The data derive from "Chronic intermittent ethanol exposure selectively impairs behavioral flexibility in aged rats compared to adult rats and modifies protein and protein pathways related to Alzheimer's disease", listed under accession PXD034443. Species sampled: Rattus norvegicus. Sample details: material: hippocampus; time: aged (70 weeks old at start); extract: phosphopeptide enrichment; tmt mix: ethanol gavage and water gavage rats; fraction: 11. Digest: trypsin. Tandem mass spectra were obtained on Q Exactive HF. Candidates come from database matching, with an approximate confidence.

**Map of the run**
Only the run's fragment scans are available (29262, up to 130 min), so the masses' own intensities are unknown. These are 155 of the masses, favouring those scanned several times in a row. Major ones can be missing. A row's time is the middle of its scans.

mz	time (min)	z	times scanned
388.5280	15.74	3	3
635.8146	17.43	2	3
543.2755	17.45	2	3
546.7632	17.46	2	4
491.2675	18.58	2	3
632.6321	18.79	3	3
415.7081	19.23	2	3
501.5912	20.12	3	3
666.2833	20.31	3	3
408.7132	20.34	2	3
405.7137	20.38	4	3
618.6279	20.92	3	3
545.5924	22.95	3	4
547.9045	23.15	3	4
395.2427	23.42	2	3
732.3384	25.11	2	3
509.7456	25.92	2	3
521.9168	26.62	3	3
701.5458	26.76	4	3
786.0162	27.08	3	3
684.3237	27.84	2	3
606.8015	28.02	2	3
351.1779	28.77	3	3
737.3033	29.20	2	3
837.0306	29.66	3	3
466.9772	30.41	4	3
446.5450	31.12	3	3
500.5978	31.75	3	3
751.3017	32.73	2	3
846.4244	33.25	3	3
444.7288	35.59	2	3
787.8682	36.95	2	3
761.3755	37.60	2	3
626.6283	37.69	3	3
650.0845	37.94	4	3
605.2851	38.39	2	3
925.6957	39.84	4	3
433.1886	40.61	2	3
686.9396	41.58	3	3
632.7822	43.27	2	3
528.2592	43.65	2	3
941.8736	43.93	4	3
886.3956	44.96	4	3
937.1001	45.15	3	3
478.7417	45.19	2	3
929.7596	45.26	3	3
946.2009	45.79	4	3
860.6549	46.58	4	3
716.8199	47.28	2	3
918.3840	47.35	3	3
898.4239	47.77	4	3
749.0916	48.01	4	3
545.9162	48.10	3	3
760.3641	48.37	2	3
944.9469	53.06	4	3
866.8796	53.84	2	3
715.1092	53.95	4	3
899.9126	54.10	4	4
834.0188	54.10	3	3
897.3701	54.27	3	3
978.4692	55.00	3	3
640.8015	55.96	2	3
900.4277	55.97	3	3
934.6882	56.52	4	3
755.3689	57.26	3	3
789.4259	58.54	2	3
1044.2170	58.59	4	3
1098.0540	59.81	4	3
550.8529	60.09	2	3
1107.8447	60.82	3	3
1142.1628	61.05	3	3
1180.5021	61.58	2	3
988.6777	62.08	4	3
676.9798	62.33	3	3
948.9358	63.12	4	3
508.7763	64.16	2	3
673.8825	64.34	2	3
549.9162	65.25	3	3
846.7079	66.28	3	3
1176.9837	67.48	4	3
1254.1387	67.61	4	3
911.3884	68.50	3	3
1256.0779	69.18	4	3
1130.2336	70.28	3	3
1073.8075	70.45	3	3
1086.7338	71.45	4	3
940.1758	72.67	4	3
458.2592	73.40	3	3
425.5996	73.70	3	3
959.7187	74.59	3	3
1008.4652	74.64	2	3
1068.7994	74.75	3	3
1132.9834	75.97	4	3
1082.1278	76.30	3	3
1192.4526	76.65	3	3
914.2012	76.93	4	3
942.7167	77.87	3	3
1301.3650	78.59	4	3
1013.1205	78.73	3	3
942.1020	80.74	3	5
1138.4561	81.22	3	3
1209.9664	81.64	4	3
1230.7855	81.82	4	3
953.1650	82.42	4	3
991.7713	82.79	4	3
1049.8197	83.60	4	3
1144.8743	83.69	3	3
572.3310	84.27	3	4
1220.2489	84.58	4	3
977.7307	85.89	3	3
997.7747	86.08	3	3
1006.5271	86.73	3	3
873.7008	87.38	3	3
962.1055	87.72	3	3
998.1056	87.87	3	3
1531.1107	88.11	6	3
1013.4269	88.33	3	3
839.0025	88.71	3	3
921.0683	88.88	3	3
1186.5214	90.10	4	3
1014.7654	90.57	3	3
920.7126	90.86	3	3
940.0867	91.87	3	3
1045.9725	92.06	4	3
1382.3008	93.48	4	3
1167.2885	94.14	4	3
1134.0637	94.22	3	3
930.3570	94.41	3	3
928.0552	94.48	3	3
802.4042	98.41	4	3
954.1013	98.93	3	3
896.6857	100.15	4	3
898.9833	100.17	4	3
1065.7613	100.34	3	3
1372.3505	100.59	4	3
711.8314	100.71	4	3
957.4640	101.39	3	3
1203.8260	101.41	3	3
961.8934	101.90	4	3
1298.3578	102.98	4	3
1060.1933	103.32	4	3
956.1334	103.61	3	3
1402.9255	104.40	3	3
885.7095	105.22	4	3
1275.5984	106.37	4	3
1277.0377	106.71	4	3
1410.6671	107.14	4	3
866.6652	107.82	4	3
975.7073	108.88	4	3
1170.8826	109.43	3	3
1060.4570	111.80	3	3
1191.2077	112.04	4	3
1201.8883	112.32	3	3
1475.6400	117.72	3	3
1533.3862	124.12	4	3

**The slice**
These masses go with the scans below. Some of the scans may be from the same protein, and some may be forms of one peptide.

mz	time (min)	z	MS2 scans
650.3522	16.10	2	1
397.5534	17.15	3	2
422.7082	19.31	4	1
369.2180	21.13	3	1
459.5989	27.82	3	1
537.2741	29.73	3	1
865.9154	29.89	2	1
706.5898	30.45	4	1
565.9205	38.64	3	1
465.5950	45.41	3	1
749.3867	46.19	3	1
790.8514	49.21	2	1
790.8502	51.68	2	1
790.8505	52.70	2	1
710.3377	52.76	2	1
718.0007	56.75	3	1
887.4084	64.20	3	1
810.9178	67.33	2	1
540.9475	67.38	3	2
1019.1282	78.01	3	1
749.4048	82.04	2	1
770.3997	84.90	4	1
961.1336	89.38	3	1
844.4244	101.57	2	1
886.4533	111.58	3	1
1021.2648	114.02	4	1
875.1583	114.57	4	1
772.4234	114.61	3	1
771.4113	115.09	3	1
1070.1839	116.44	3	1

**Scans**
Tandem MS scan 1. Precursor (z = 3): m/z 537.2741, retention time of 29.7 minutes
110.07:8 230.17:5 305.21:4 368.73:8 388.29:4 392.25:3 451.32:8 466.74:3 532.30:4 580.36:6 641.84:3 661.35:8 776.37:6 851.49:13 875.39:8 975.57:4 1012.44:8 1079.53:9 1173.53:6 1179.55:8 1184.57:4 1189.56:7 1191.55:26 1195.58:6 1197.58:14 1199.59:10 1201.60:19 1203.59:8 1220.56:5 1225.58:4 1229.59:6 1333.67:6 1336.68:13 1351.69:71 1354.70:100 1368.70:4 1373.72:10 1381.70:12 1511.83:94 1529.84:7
Assignments:
451.32  y_1
580.36  y_2
368.73  y_3 2+
851.49  y_4
392.25  b_1
532.30  b_3-H3PO4
661.35  b_4-H3PO4
776.37  b_5-H3PO4
1012.44  b_6-H2O
466.74  b_6-H3PO4 2+
305.21  intact tag
ID: [TMTpro]-SAS[Phospho]EDREK[TMTpro]
Conf.: 0.80
Other possibilities: [TMTpro]-S[Phospho]ASEDREK[TMTpro], probability 0.10
These differ only in where the modification sits.

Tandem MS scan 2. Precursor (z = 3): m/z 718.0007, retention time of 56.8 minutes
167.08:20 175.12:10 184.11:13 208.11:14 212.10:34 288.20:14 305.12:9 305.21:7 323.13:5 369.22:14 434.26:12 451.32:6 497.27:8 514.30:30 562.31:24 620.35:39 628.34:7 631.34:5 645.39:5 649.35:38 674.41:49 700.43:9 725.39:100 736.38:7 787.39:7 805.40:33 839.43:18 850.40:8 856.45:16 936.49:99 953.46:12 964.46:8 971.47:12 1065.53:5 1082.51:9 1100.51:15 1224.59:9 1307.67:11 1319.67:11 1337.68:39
Assignments:
175.12  y_1
288.20  y_2
514.30  y_4
628.34  y_5
725.39  y_6
839.43  y_7
936.49  y_8
1065.53  y_9
434.26  b_1
562.31  b_2
649.35  b_3
736.38  b_4
497.27  y_4-NH3
631.34  b_3-H2O
805.40  b_5-H3PO4
184.11  internal PN-CO
212.10  internal PN
305.21  intact tag
ID: [TMTpro]-EQSSS[Phospho]PSEPNPNPELR
Conf.: 0.90
Other possibilities: [TMTpro]-EQSSSPS[Phospho]EPNPNPELR, probability 0.10
These differ only in where the modification sits.

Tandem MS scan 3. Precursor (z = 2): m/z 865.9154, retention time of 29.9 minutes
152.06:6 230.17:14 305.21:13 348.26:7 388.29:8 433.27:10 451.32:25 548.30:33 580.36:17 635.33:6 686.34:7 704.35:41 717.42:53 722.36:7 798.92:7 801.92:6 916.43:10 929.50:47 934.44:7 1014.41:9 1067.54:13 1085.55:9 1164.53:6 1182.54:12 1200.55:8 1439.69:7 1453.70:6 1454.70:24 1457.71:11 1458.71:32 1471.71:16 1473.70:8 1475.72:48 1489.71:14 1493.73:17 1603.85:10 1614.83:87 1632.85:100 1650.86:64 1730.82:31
Assignments:
451.32  y_1
580.36  y_2
717.42  y_3
929.50  y_5
433.27  b_1
548.30  b_2
635.33  b_3
1014.41  b_6
1085.55  y_7-H3PO4
704.35  b_4-H3PO4
916.43  b_6-H3PO4
1182.54  b_8-H3PO4
1730.82  parent
305.21  intact tag
ID: [TMTpro]-QDSS[Phospho]PDHEK[TMTpro]
Conf.: 0.99

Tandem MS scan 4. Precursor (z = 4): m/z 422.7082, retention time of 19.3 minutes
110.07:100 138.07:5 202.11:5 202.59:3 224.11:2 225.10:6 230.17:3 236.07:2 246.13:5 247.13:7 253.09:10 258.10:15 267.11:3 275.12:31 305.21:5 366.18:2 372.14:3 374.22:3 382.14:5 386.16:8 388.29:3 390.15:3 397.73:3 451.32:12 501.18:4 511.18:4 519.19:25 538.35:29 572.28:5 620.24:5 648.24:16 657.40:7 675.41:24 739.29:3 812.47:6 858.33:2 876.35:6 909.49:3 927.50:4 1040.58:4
Assignments:
451.32  y_1
538.35  y_2
675.41  y_3
812.47  y_4
927.50  y_5
1040.58  y_6
275.12  b_2
138.07  b_2 2+
202.59  b_3 2+
519.19  b_4
648.24  b_5
876.35  b_7
657.40  y_3-H2O
397.73  y_4-H2O 2+
909.49  y_5-H2O
386.16  b_3-H2O
501.18  b_4-H2O
858.33  b_7-H2O
247.13  a_2
620.24  a_5
225.10  internal HS
253.09  internal DH
267.11  internal HE
366.18  internal IDH
382.14  internal HED
390.15  internal DHH
511.18  internal HEDE
110.07  H immonium
305.21  intact tag
ID: HHEDEIDHHSK[TMTpro]
Conf.: 0.99

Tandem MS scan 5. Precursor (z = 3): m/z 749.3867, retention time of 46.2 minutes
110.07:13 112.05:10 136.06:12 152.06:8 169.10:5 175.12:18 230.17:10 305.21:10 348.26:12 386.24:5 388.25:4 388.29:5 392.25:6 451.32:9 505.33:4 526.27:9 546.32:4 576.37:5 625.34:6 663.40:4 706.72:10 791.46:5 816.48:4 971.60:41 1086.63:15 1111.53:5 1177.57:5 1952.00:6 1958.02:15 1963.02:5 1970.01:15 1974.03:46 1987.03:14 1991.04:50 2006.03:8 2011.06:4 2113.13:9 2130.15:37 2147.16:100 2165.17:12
Assignments:
175.12  y_1
971.60  y_5
1086.63  y_6
392.25  b_1
505.33  b_2
576.37  b_3
663.40  b_4
791.46  b_5
1177.57  b_9-H3PO4
110.07  H immonium
305.21  intact tag
ID: [TMTpro]-SLASQSS[Phospho]DDHLNK[TMTpro]R
Conf.: 0.50
Other possibilities: [TMTpro]-SLASQS[Phospho]SDDHLNK[TMTpro]R, probability 0.50
These differ only in where the modification sits.

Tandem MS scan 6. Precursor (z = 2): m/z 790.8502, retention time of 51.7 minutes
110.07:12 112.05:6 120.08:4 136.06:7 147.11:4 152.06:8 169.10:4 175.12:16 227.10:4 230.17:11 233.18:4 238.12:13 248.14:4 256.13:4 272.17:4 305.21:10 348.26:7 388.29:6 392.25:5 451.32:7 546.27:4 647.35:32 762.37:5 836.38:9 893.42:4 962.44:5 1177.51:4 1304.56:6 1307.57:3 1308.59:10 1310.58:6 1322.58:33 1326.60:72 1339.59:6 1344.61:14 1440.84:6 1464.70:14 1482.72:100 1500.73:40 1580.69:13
Assignments:
175.12  y_1
647.35  y_7
762.37  y_8
893.42  y_9
392.25  b_1
962.44  y_10-H3PO4
836.38  b_5-H3PO4
1580.69  parent
305.21  intact tag
ID: [TMTpro]-SES[Phospho]MDSGAGSIR
Conf.: 0.98

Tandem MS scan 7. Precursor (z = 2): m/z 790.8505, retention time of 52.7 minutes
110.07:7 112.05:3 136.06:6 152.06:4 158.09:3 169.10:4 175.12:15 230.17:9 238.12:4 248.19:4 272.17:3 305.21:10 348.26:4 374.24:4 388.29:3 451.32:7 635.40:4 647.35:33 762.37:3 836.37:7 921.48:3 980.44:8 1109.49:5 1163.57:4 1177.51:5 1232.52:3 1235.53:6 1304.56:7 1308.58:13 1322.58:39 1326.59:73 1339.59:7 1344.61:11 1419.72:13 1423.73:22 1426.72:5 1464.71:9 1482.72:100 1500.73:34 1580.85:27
The same precursor as scan 6. A modification may sit on another residue here, which would move the fragments between the two sites. Shared peaks include that scan's y_1, y_7 and y_8.
Assignments:
175.12  y_1
647.35  y_7
762.37  y_8
980.44  y_10
1109.49  y_11
158.09  y_1-NH3
836.37  b_5-H3PO4
305.21  intact tag
ID: [TMTpro]-S[Phospho]ESMDSGAGSIR
Conf.: 0.90

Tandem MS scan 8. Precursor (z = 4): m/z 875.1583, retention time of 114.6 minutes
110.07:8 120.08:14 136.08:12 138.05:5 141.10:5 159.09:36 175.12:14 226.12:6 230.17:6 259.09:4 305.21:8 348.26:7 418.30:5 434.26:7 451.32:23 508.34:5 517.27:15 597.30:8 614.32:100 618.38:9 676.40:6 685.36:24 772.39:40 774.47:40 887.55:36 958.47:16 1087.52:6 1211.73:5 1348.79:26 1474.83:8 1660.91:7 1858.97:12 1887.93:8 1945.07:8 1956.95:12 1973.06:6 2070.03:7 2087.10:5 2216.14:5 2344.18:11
Assignments:
175.12  y_1
517.27  y_5
614.32  y_6
685.36  y_7
772.39  y_8
958.47  y_9
1087.52  y_10
434.26  b_1
618.38  b_3
774.47  b_5
887.55  b_6
1211.73  b_9
1348.79  b_10
1887.93  b_14
597.30  y_6-NH3
1474.83  b_12-H3PO4
1660.91  b_13-H3PO4
1956.95  b_15-H3PO4
2070.03  b_16-H3PO4
226.12  internal PQ
259.09  internal EE
110.07  H immonium
159.09  W immonium
305.21  intact tag
ID: [TMTpro]-ELAGVLPQVHGS[Phospho]WES[Phospho]LNEEWSAPPASSR
Conf.: 0.99

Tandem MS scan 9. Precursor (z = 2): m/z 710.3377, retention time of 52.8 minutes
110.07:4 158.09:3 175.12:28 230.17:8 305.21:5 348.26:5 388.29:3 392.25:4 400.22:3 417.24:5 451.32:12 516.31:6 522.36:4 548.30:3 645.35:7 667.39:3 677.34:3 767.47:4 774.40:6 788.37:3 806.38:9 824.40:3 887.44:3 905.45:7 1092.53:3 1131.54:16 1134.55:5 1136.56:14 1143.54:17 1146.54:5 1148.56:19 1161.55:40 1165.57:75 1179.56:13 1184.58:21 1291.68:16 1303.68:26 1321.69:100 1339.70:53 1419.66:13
Assignments:
175.12  y_1
417.24  y_3
516.31  y_4
645.35  y_5
774.40  y_6
392.25  b_1
158.09  y_1-NH3
400.22  y_3-NH3
548.30  b_3-H3PO4
677.34  b_4-H3PO4
806.38  b_5-H3PO4
905.45  b_6-H3PO4
1419.66  parent
305.21  intact tag
ID: [TMTpro]-SSS[Phospho]EEVLER
Conf.: 0.45
Other possibilities: [TMTpro]-SS[Phospho]SEEVLER, probability 0.40
These differ only in where the modification sits.

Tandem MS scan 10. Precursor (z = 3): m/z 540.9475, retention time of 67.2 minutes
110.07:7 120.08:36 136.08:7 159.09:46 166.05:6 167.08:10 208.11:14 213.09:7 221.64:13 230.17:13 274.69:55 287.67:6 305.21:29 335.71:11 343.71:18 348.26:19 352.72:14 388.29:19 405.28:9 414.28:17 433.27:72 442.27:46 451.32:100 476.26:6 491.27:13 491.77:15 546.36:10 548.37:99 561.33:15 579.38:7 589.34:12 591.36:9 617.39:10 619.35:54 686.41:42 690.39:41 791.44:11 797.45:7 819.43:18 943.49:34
Assignments:
451.32  y_1
548.37  y_2
274.69  y_2 2+
433.27  b_1
619.35  b_2
690.39  b_3
819.43  b_4
617.39  y_3-H3PO4
352.72  y_4-H3PO4 2+
405.28  a_1
591.36  a_2
791.44  a_4
159.09  W immonium
305.21  intact tag
ID: [TMTpro]-QWAESS[Phospho]PK[TMTpro]
Conf.: 0.90
Other possibilities: [TMTpro]-QWAES[Phospho]SPK[TMTpro], probability 0.10
These differ only in where the modification sits.

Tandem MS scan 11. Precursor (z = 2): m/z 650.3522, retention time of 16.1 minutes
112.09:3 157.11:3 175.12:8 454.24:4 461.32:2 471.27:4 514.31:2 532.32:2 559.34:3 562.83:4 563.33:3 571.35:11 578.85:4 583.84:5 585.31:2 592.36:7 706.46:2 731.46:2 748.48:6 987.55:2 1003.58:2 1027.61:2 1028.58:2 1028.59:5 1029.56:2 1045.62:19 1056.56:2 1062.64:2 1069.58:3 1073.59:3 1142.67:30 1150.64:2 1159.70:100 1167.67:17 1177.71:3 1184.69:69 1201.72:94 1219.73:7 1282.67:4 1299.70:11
Assignments:
175.12  y_1
461.32  b_1
731.46  b_3
157.11  y_1-H2O
471.27  y_4-H3PO4
585.31  y_5-H3PO4
1027.61  b_6-H3PO4
514.31  b_6-H3PO4 2+
1299.70  parent
112.09  R-NH3 immonium
ID: [TMTpro]-RRNS[Phospho]INR
Conf.: 0.90

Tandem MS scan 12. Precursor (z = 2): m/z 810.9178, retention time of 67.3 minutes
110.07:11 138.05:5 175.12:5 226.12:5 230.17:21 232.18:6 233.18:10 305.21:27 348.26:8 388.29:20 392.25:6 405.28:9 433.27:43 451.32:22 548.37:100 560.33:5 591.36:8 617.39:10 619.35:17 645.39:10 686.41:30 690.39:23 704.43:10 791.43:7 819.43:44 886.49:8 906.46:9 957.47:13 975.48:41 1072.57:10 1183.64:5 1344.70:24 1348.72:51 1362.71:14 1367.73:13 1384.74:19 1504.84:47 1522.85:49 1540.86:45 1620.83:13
The same neutral mass as scan 10, at another charge and at about the same time. Recurring here: scan 10's b_1, b_2, b_3, b_4, y_1 and y_2.
Assignments:
451.32  y_1
548.37  y_2
433.27  b_1
619.35  b_2
690.39  b_3
819.43  b_4
906.46  b_5
617.39  y_3-H3PO4
704.43  y_4-H3PO4
975.48  b_6-H3PO4
405.28  a_1
591.36  a_2
791.43  a_4
1620.83  parent
305.21  intact tag
ID: [TMTpro]-QWAESS[Phospho]PK[TMTpro]
Conf.: 0.99

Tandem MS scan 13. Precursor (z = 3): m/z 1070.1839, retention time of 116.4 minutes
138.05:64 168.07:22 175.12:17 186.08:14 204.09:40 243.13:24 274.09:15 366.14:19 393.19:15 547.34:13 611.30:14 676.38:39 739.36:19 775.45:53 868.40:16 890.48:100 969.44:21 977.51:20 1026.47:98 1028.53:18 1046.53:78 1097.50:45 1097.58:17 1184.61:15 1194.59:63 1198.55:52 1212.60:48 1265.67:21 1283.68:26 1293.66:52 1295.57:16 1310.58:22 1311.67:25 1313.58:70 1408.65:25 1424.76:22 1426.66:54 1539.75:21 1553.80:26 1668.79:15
Assignments:
175.12  y_1
393.19  y_3
611.30  y_5
739.36  y_6
868.40  y_7
969.44  y_8
1026.47  y_9
1097.50  y_10
1198.55  y_11
1313.58  y_12
1426.66  y_13
1539.75  y_14
1668.79  y_15
547.34  b_2
676.38  b_3
775.45  b_4
890.48  b_5
977.51  b_6
1295.57  y_12-H2O
1408.65  y_13-H2O
1046.53  b_7-H3PO4
1310.58  b_9-H2O
243.13  internal IE
ID: [TMTpro]-EIEVDSS[Phospho]PSVLEILDTAGTEQFASMR
Conf.: 0.95

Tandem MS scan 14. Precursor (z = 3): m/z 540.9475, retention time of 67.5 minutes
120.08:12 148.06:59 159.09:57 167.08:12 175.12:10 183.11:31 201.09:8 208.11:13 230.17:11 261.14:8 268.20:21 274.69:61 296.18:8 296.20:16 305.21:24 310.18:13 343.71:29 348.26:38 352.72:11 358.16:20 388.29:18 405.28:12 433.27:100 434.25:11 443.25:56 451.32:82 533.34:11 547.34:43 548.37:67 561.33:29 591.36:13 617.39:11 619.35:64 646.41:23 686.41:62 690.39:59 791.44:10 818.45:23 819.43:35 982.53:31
Same precursor as scan 10 and at about the same time. The peaks in common include scan 10's b_1, b_2, b_3, b_4, y_1, y_2 and y_2 2+.
Assignments:
451.32  y_1
548.37  y_2
274.69  y_2 2+
433.27  b_1
619.35  b_2
690.39  b_3
819.43  b_4
617.39  y_3-H3PO4
352.72  y_4-H3PO4 2+
405.28  a_1
591.36  a_2
791.44  a_4
201.09  internal AE
159.09  W immonium
305.21  intact tag
ID: [TMTpro]-QWAESS[Phospho]PK[TMTpro]
Conf.: 0.90
Other possibilities: [TMTpro]-QWAES[Phospho]SPK[TMTpro], probability 0.05
These differ only in where the modification sits.

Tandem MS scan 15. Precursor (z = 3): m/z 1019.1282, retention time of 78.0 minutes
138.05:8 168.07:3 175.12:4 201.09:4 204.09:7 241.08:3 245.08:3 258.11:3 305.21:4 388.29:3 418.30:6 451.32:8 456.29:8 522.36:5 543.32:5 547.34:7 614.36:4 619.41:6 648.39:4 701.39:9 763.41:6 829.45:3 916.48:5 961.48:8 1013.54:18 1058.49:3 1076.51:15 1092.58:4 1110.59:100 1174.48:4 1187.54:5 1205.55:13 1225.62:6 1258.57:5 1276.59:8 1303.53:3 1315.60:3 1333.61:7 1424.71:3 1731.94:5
Assignments:
175.12  y_1
456.29  y_4
543.32  y_5
614.36  y_6
701.39  y_7
829.45  y_8
916.48  y_9
1013.54  y_10
1110.59  y_11
1225.62  y_12
1424.71  y_14
418.30  b_1
547.34  b_2
648.39  b_3
763.41  b_4
1174.48  b_7
1303.53  b_8
1092.58  y_11-H2O
961.48  b_6-H3PO4
1076.51  b_7-H3PO4
1205.55  b_8-H3PO4
1276.59  b_9-H3PO4
1333.61  b_10-H3PO4
201.09  internal EA
245.08  internal ED
258.11  internal EAG
305.21  intact tag
ID: [TMTpro]-IETDS[Phospho]EDEAGAEAQDPPSQSASPALR
Conf.: 0.99

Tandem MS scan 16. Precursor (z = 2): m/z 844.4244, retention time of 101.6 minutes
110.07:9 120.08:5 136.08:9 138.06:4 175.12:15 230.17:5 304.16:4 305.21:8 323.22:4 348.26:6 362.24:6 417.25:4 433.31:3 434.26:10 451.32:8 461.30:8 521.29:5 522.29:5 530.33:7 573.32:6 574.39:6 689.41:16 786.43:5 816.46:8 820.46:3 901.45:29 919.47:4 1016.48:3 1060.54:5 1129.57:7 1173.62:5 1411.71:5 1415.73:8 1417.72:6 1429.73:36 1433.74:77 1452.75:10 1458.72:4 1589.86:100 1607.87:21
Assignments:
175.12  y_1
304.16  y_2
417.25  y_3
530.33  y_4
362.24  b_1
461.30  b_2
574.39  b_3
689.41  b_4
820.46  b_5
901.45  y_8-H3PO4
1016.48  y_9-H3PO4
1129.57  y_10-H3PO4
1060.54  b_8-H3PO4
1173.62  b_9-H3PO4
433.31  a_2
305.21  intact tag
ID: [TMTpro]-GVIDMGNS[Phospho]LIER
Conf.: 0.99

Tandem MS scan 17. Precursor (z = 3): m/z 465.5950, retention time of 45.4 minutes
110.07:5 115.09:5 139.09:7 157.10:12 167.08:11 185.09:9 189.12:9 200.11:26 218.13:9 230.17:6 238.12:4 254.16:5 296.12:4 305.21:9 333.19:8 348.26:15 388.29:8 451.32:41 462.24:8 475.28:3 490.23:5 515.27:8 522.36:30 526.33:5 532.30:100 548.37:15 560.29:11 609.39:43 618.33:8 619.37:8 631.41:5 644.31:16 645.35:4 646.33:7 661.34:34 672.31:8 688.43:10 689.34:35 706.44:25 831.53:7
Assignments:
451.32  y_1
522.36  y_2
706.44  y_4
689.34  b_3
688.43  y_4-H2O
661.34  a_3
110.07  H immonium
305.21  intact tag
ID: [TMTpro]-C[Carbamidomethyl]SHSPAK[TMTpro]
Conf.: 0.25
Other possibilities: [TMTpro]-C[Carbamidomethyl]SHPSAK[TMTpro], probability 0.05
The peaks leave doubt about the order of one residue pair.

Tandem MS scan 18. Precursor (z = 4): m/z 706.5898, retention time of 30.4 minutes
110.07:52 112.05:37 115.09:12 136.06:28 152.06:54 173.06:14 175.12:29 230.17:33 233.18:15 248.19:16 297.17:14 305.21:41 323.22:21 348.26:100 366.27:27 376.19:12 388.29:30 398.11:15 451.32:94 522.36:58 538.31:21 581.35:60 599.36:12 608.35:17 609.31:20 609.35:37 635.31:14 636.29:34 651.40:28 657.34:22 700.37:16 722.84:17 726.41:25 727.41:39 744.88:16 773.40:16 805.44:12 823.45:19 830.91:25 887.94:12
Assignments: no assignments
ID: no peptide assigned

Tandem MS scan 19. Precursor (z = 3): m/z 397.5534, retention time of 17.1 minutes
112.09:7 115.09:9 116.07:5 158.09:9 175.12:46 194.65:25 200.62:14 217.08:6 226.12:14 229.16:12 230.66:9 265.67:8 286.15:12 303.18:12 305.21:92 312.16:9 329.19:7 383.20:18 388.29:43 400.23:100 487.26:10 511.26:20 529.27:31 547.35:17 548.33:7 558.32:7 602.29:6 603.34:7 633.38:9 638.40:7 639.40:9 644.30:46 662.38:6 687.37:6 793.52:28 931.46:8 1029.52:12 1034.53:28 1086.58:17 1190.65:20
Assignments: no assignments
ID: unidentified

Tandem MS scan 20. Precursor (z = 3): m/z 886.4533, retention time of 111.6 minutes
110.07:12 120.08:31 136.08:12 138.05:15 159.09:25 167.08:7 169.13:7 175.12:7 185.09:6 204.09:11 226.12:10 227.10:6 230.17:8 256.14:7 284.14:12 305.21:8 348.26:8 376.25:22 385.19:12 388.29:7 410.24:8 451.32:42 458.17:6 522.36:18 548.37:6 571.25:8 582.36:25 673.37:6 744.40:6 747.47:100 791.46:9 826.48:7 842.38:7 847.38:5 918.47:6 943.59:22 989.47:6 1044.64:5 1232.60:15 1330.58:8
Assignments:
451.32  y_1
522.36  y_2
747.47  y_4
943.59  y_6
1044.64  y_7
376.25  b_1
842.38  b_5
1330.58  b_9
673.37  b_4-H3PO4
744.40  b_5-H3PO4
918.47  b_7-H3PO4
1232.60  b_9-H3PO4
348.26  a_1
226.12  internal QP
256.14  internal PW-CO
284.14  internal PW
385.19  internal PWT
159.09  W immonium
305.21  intact tag
ID: [TMTpro]-APS[Phospho]MASSWQPWTPVPQAK[TMTpro]
Conf.: 0.98

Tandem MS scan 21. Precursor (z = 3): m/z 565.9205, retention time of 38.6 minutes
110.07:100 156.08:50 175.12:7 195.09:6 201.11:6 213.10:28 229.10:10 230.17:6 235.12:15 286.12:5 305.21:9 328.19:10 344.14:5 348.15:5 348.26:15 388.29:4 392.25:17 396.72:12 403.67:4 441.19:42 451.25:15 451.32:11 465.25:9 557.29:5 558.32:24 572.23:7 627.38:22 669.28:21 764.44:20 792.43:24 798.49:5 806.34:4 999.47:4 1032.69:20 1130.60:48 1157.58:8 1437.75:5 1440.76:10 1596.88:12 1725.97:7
Assignments: no assignments
ID: unknown

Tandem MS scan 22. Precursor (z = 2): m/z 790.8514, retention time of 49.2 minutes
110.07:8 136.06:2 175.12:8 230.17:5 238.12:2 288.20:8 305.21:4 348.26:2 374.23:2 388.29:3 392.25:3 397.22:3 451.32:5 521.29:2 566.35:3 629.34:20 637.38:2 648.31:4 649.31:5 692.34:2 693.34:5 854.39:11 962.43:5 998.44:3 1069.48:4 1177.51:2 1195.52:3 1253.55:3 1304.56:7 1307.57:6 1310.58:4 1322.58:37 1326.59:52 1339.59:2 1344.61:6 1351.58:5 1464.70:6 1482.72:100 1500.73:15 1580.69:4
Assignments:
175.12  y_1
288.20  y_2
392.25  b_1
521.29  b_2
854.39  b_5
998.44  b_7
1069.48  b_8
629.34  y_7-H3PO4
962.43  y_10-H3PO4
1195.52  b_10-H3PO4
1580.69  parent
305.21  intact tag
ID: [TMTpro]-SESMDSGAGS[Phospho]IR
Conf.: 0.98

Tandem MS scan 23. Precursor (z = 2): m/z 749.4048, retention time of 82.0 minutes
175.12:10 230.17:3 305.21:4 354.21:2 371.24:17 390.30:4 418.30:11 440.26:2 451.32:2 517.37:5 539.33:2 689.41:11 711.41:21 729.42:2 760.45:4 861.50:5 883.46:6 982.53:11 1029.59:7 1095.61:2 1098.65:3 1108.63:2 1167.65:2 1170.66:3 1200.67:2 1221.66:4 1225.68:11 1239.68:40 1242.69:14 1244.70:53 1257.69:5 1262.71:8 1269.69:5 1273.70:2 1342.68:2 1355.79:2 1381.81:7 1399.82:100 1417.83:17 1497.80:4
Assignments:
175.12  y_1
371.24  y_3
418.30  b_1
517.37  b_2
689.41  b_4
760.45  b_5
861.50  b_6
354.21  y_3-NH3
440.26  y_4-H3PO4
539.33  y_5-H3PO4
711.41  y_7-H3PO4
883.46  y_9-H3PO4
982.53  y_10-H3PO4
1029.59  b_8-H3PO4
390.30  a_1
1497.80  parent
305.21  intact tag
ID: [TMTpro]-LVGDATVS[Phospho]PVR
Conf.: 0.99

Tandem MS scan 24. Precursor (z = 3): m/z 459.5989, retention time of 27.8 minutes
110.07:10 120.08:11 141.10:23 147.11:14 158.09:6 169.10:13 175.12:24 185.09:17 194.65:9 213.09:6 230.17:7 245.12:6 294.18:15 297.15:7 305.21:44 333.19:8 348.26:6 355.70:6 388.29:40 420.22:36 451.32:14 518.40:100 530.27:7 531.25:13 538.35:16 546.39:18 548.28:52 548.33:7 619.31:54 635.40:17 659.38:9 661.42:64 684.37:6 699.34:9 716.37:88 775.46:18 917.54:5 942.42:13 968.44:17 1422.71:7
Assignments:
175.12  y_1
333.19  y_3
420.22  y_4
548.28  y_5
619.31  y_6
716.37  y_7
546.39  b_2
661.42  b_3
158.09  y_1-NH3
245.12  y_2-NH3
530.27  y_5-H2O
531.25  y_5-NH3
699.34  y_7-NH3
518.40  a_2
141.10  internal PA-CO
169.10  internal PA
185.09  internal DP-CO
213.09  internal DP
297.15  internal PAQ
305.21  intact tag
ID: K[TMTpro]LDPAQSASR
Conf.: 0.65
Other possibilities: [TMTpro]-KLDPAQSASR, probability 0.35
These differ only in where the modification sits.

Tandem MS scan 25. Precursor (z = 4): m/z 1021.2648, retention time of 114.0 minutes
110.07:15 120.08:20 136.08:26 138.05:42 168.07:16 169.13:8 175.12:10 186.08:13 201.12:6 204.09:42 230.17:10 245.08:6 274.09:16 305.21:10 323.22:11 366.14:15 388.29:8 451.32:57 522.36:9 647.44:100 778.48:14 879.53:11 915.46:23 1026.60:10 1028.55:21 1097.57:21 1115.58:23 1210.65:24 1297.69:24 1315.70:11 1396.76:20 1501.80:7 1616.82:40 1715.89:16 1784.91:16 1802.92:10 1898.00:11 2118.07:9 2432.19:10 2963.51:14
Assignments:
451.32  y_1
647.44  y_3
778.48  y_4
879.53  y_5
1026.60  y_6
915.46  b_5
1028.55  b_6
1115.58  b_7
1315.70  b_9
1501.80  b_11
1616.82  b_12
1715.89  b_13
1802.92  b_14
2118.07  b_17
2432.19  b_20
1097.57  b_7-H2O
1210.65  b_8-H2O
1297.69  b_9-H2O
1396.76  b_10-H2O
1784.91  b_14-H2O
1898.00  b_15-H2O
201.12  internal LS
245.08  internal DE
110.07  H immonium
120.08  F immonium
136.08  Y immonium
305.21  intact tag
ID: [TMTpro]-ASWHELSISVSDVSLSDEGQYTC[Carbamidomethyl]SLFTMPVK[TMTpro]
Conf.: 0.99

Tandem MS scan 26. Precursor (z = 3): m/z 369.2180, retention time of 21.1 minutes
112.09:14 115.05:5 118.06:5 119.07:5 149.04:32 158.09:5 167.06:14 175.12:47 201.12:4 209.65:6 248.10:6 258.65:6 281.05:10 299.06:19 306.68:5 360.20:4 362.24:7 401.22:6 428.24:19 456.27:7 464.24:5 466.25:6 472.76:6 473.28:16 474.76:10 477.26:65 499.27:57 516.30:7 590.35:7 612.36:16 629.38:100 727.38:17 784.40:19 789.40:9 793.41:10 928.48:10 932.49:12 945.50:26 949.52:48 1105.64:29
Assignments:
175.12  y_1
516.30  y_4
258.65  y_4 2+
629.38  y_5
362.24  b_1
477.26  b_2
590.35  b_3
158.09  y_1-NH3
428.24  y_3-NH3
499.27  y_4-NH3
612.36  y_5-NH3
306.68  y_5-NH3 2+
727.38  y_6-NH3
1105.64  parent
112.09  R-NH3 immonium
ID: [TMTpro]-GDIANRR
Conf.: 0.98

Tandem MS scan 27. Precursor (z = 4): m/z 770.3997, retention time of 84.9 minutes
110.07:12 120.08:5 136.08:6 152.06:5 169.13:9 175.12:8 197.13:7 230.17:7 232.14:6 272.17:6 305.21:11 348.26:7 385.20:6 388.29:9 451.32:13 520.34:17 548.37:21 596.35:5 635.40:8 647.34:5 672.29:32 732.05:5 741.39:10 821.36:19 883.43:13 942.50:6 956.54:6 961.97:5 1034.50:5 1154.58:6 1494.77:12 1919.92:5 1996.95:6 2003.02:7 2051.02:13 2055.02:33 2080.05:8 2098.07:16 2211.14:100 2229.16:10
Assignments:
451.32  y_1
548.37  y_2
635.40  y_3
956.54  y_12 2+
385.20  b_6-H3PO4 2+
883.43  b_7-H3PO4
2003.02  b_14-H3PO4
110.07  H immonium
305.21  intact tag
ID: [TMTpro]-GGSGS[Phospho]HNWGTVK[TMTpro]DELTESPK[TMTpro]
Conf.: 0.65
Other possibilities: [TMTpro]-GGS[Phospho]GSHNWGTVK[TMTpro]DELTESPK[TMTpro], probability 0.25
These differ only in where the modification sits.

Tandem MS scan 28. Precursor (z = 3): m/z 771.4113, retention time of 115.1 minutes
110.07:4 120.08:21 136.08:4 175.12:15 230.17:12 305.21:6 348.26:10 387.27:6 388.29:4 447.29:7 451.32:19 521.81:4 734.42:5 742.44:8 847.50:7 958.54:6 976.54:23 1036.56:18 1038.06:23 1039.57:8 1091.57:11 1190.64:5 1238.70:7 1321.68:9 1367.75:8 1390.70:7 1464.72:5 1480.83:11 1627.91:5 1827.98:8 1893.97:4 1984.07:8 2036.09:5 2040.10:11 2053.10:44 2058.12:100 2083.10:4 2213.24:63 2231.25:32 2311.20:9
Assignments:
175.12  y_1
387.27  y_3
734.42  y_6
847.50  y_7
976.54  y_8
1091.57  y_9
1190.64  y_10
1321.68  y_11
958.54  y_8-H2O
1390.70  y_12-H3PO4
447.29  b_3-H3PO4 2+
1238.70  b_6-H3PO4
1367.75  b_7-H3PO4
1480.83  b_8-H3PO4
1627.91  b_9-H3PO4
1827.98  b_11-H3PO4
120.08  F immonium
305.21  intact tag
ID: [TMTpro]-SK[TMTpro]S[Phospho]MVDELFAEIVR
Conf.: 0.80
Other possibilities: [TMTpro]-S[Phospho]K[TMTpro]SMVDELFAEIVR, probability 0.20
These differ only in where the modification sits.

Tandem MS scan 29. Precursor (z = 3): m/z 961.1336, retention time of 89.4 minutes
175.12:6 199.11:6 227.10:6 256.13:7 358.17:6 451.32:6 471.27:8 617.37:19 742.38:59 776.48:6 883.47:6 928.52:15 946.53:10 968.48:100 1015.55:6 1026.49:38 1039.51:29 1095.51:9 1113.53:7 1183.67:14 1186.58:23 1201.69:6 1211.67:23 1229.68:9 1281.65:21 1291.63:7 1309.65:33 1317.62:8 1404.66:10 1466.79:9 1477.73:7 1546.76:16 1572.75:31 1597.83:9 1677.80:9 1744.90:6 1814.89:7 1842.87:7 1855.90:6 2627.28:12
Assignments:
175.12  y_1
471.27  y_5
742.38  y_8
968.48  y_10
1039.51  y_11
1186.58  y_12
1317.62  y_13
1404.66  y_14
1572.75  y_16
1855.90  y_19
358.17  b_3 2+
1026.49  b_6
1113.53  b_7
1309.65  b_9
1477.73  b_11
1842.87  b_14
617.37  b_3-H3PO4
928.52  b_6-H3PO4
1015.55  b_7-H3PO4
1095.51  b_7-H2O
1211.67  b_9-H3PO4
1291.63  b_9-H2O
1466.79  b_12-H3PO4
1546.76  b_12-H2O
1597.83  b_13-H3PO4
1677.80  b_13-H2O
1744.90  b_14-H3PO4
1281.65  a_9
1814.89  a_14
199.11  internal PE-CO
227.10  internal PE
256.13  internal PAS
ID: [TMTpro]-SRS[Phospho]PVDSPVPASMFAPEPSSPGAAR
Conf.: 0.95

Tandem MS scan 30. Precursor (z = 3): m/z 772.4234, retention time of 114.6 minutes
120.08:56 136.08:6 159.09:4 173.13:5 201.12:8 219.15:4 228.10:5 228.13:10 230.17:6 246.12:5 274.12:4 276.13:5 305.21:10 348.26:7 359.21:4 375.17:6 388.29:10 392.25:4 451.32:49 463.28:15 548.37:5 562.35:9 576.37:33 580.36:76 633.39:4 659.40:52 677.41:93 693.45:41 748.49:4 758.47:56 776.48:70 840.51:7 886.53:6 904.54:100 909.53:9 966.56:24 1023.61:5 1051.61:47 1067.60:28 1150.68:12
Assignments:
451.32  y_1
580.36  y_2
693.45  y_3
840.51  y_4
392.25  b_1
463.28  b_2
576.37  b_3
677.41  b_4
776.48  b_5
904.54  b_6
1051.61  b_7
1150.68  b_8
562.35  y_2-H2O
909.53  y_5-H3PO4
966.56  y_6-H3PO4
1067.60  y_7-H3PO4
659.40  b_4-H2O
758.47  b_5-H2O
886.53  b_6-H2O
548.37  a_3
748.49  a_5
1023.61  a_7
173.13  internal TV-CO
201.12  internal TV
228.13  internal VQ
276.13  internal QF
120.08  F immonium
305.21  intact tag
ID: [TMTpro]-SALTVQFVTGS[Phospho]FIEK[TMTpro]
Conf.: 0.98

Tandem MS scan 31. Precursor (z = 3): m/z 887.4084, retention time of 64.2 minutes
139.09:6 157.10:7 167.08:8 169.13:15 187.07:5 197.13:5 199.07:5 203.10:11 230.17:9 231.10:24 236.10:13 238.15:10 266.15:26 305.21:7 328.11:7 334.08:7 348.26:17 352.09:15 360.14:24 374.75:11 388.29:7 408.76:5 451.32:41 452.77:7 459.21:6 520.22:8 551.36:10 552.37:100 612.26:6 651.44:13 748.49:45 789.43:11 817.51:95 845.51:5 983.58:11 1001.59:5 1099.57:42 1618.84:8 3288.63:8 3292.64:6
Assignments: no assignments
ID: unidentified

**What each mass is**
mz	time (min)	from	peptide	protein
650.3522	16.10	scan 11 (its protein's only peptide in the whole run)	[TMTpro]-RRNS[Phospho]INR	Myo1e (rests on one peptide)
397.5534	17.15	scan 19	unassigned	-
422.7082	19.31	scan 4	HHEDEIDHHSK[TMTpro]	Atp5if1
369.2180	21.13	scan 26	[TMTpro]-GDIANRR	Sptan1
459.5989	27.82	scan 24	K[TMTpro]LDPAQSASR (site uncertain)	Sptan1
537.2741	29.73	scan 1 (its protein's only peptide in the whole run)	[TMTpro]-SAS[Phospho]EDREK[TMTpro] (site uncertain)	Ap3b1 (rests on one peptide)
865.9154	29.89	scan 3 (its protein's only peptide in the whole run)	[TMTpro]-QDSS[Phospho]PDHEK[TMTpro]	Neurod2 (rests on one peptide)
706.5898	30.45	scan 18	unassigned	-
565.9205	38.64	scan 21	unassigned	-
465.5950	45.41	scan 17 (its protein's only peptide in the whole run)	[TMTpro]-C[Carbamidomethyl]SHSPAK[TMTpro] (only a guess)	Vim, if the peptide is right (rests on one peptide)
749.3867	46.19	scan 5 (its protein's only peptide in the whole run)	[TMTpro]-SLASQSS[Phospho]DDHLNK[TMTpro]R (site uncertain)	Pom121 (rests on one peptide)
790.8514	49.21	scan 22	[TMTpro]-SESMDSGAGS[Phospho]IR	Atp5if1
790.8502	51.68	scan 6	[TMTpro]-SES[Phospho]MDSGAGSIR	Atp5if1
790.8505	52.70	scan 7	[TMTpro]-S[Phospho]ESMDSGAGSIR	Atp5if1
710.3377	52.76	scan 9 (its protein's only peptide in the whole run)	[TMTpro]-SSS[Phospho]EEVLER (site uncertain)	Slc9a7 (rests on one peptide)
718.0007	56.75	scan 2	[TMTpro]-EQSSS[Phospho]PSEPNPNPELR (site uncertain)	Cdc42ep1
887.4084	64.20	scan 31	unassigned	-
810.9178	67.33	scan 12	[TMTpro]-QWAESS[Phospho]PK[TMTpro]	Tns3
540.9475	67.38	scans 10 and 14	[TMTpro]-QWAESS[Phospho]PK[TMTpro] (site uncertain)	Tns3
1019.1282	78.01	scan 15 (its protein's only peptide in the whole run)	[TMTpro]-IETDS[Phospho]EDEAGAEAQDPPSQSASPALR	Cul7 (rests on one peptide)
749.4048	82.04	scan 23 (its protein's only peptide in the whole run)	[TMTpro]-LVGDATVS[Phospho]PVR	Ddo (rests on one peptide)
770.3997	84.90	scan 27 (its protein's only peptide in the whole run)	[TMTpro]-GGSGS[Phospho]HNWGTVK[TMTpro]DELTESPK[TMTpro] (site uncertain)	Serbp1 (rests on one peptide)
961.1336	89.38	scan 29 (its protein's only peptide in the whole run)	[TMTpro]-SRS[Phospho]PVDSPVPASMFAPEPSSPGAAR	Gtpbp1 (rests on one peptide)
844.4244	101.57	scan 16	[TMTpro]-GVIDMGNS[Phospho]LIER	Sptan1
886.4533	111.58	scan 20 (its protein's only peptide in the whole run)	[TMTpro]-APS[Phospho]MASSWQPWTPVPQAK[TMTpro]	Plekha2 (rests on one peptide)
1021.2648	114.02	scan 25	[TMTpro]-ASWHELSISVSDVSLSDEGQYTC[Carbamidomethyl]SLFTMPVK[TMTpro]	Cadm2
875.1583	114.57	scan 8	[TMTpro]-ELAGVLPQVHGS[Phospho]WES[Phospho]LNEEWSAPPASSR	Cdc42ep1
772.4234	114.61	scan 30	[TMTpro]-SALTVQFVTGS[Phospho]FIEK[TMTpro]	Rap2b
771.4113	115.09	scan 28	[TMTpro]-SK[TMTpro]S[Phospho]MVDELFAEIVR (site uncertain)	a variant or close relative of Rap2b
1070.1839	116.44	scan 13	[TMTpro]-EIEVDSS[Phospho]PSVLEILDTAGTEQFASMR	Rap2b

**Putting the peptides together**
- Scans 2 and 8: 2 peptides of Cdc42 effector protein 1 (Cdc42ep1, A1A5P0). These scans cover residues 190-205 and 336-363 of its 388 residues.
- Scans 4, 6, 7 and 22: 2 peptides of ATPase inhibitor, mitochondrial (Atp5if1, Q03344). These scans cover residues 30-41 and 73-83 of its 107 residues.
- Scans 13, 28 and 30: 3 peptides of Ras-related protein Rap-2b (Rap2b, P61227) or of its close relatives.
- Scans 16, 24 and 26: 3 peptides of Spectrin alpha chain, non-erythrocytic 1 (Sptan1, P16086). These scans cover residues 1023-1032, 1520-1526 and 1608-1619 of its 2472 residues.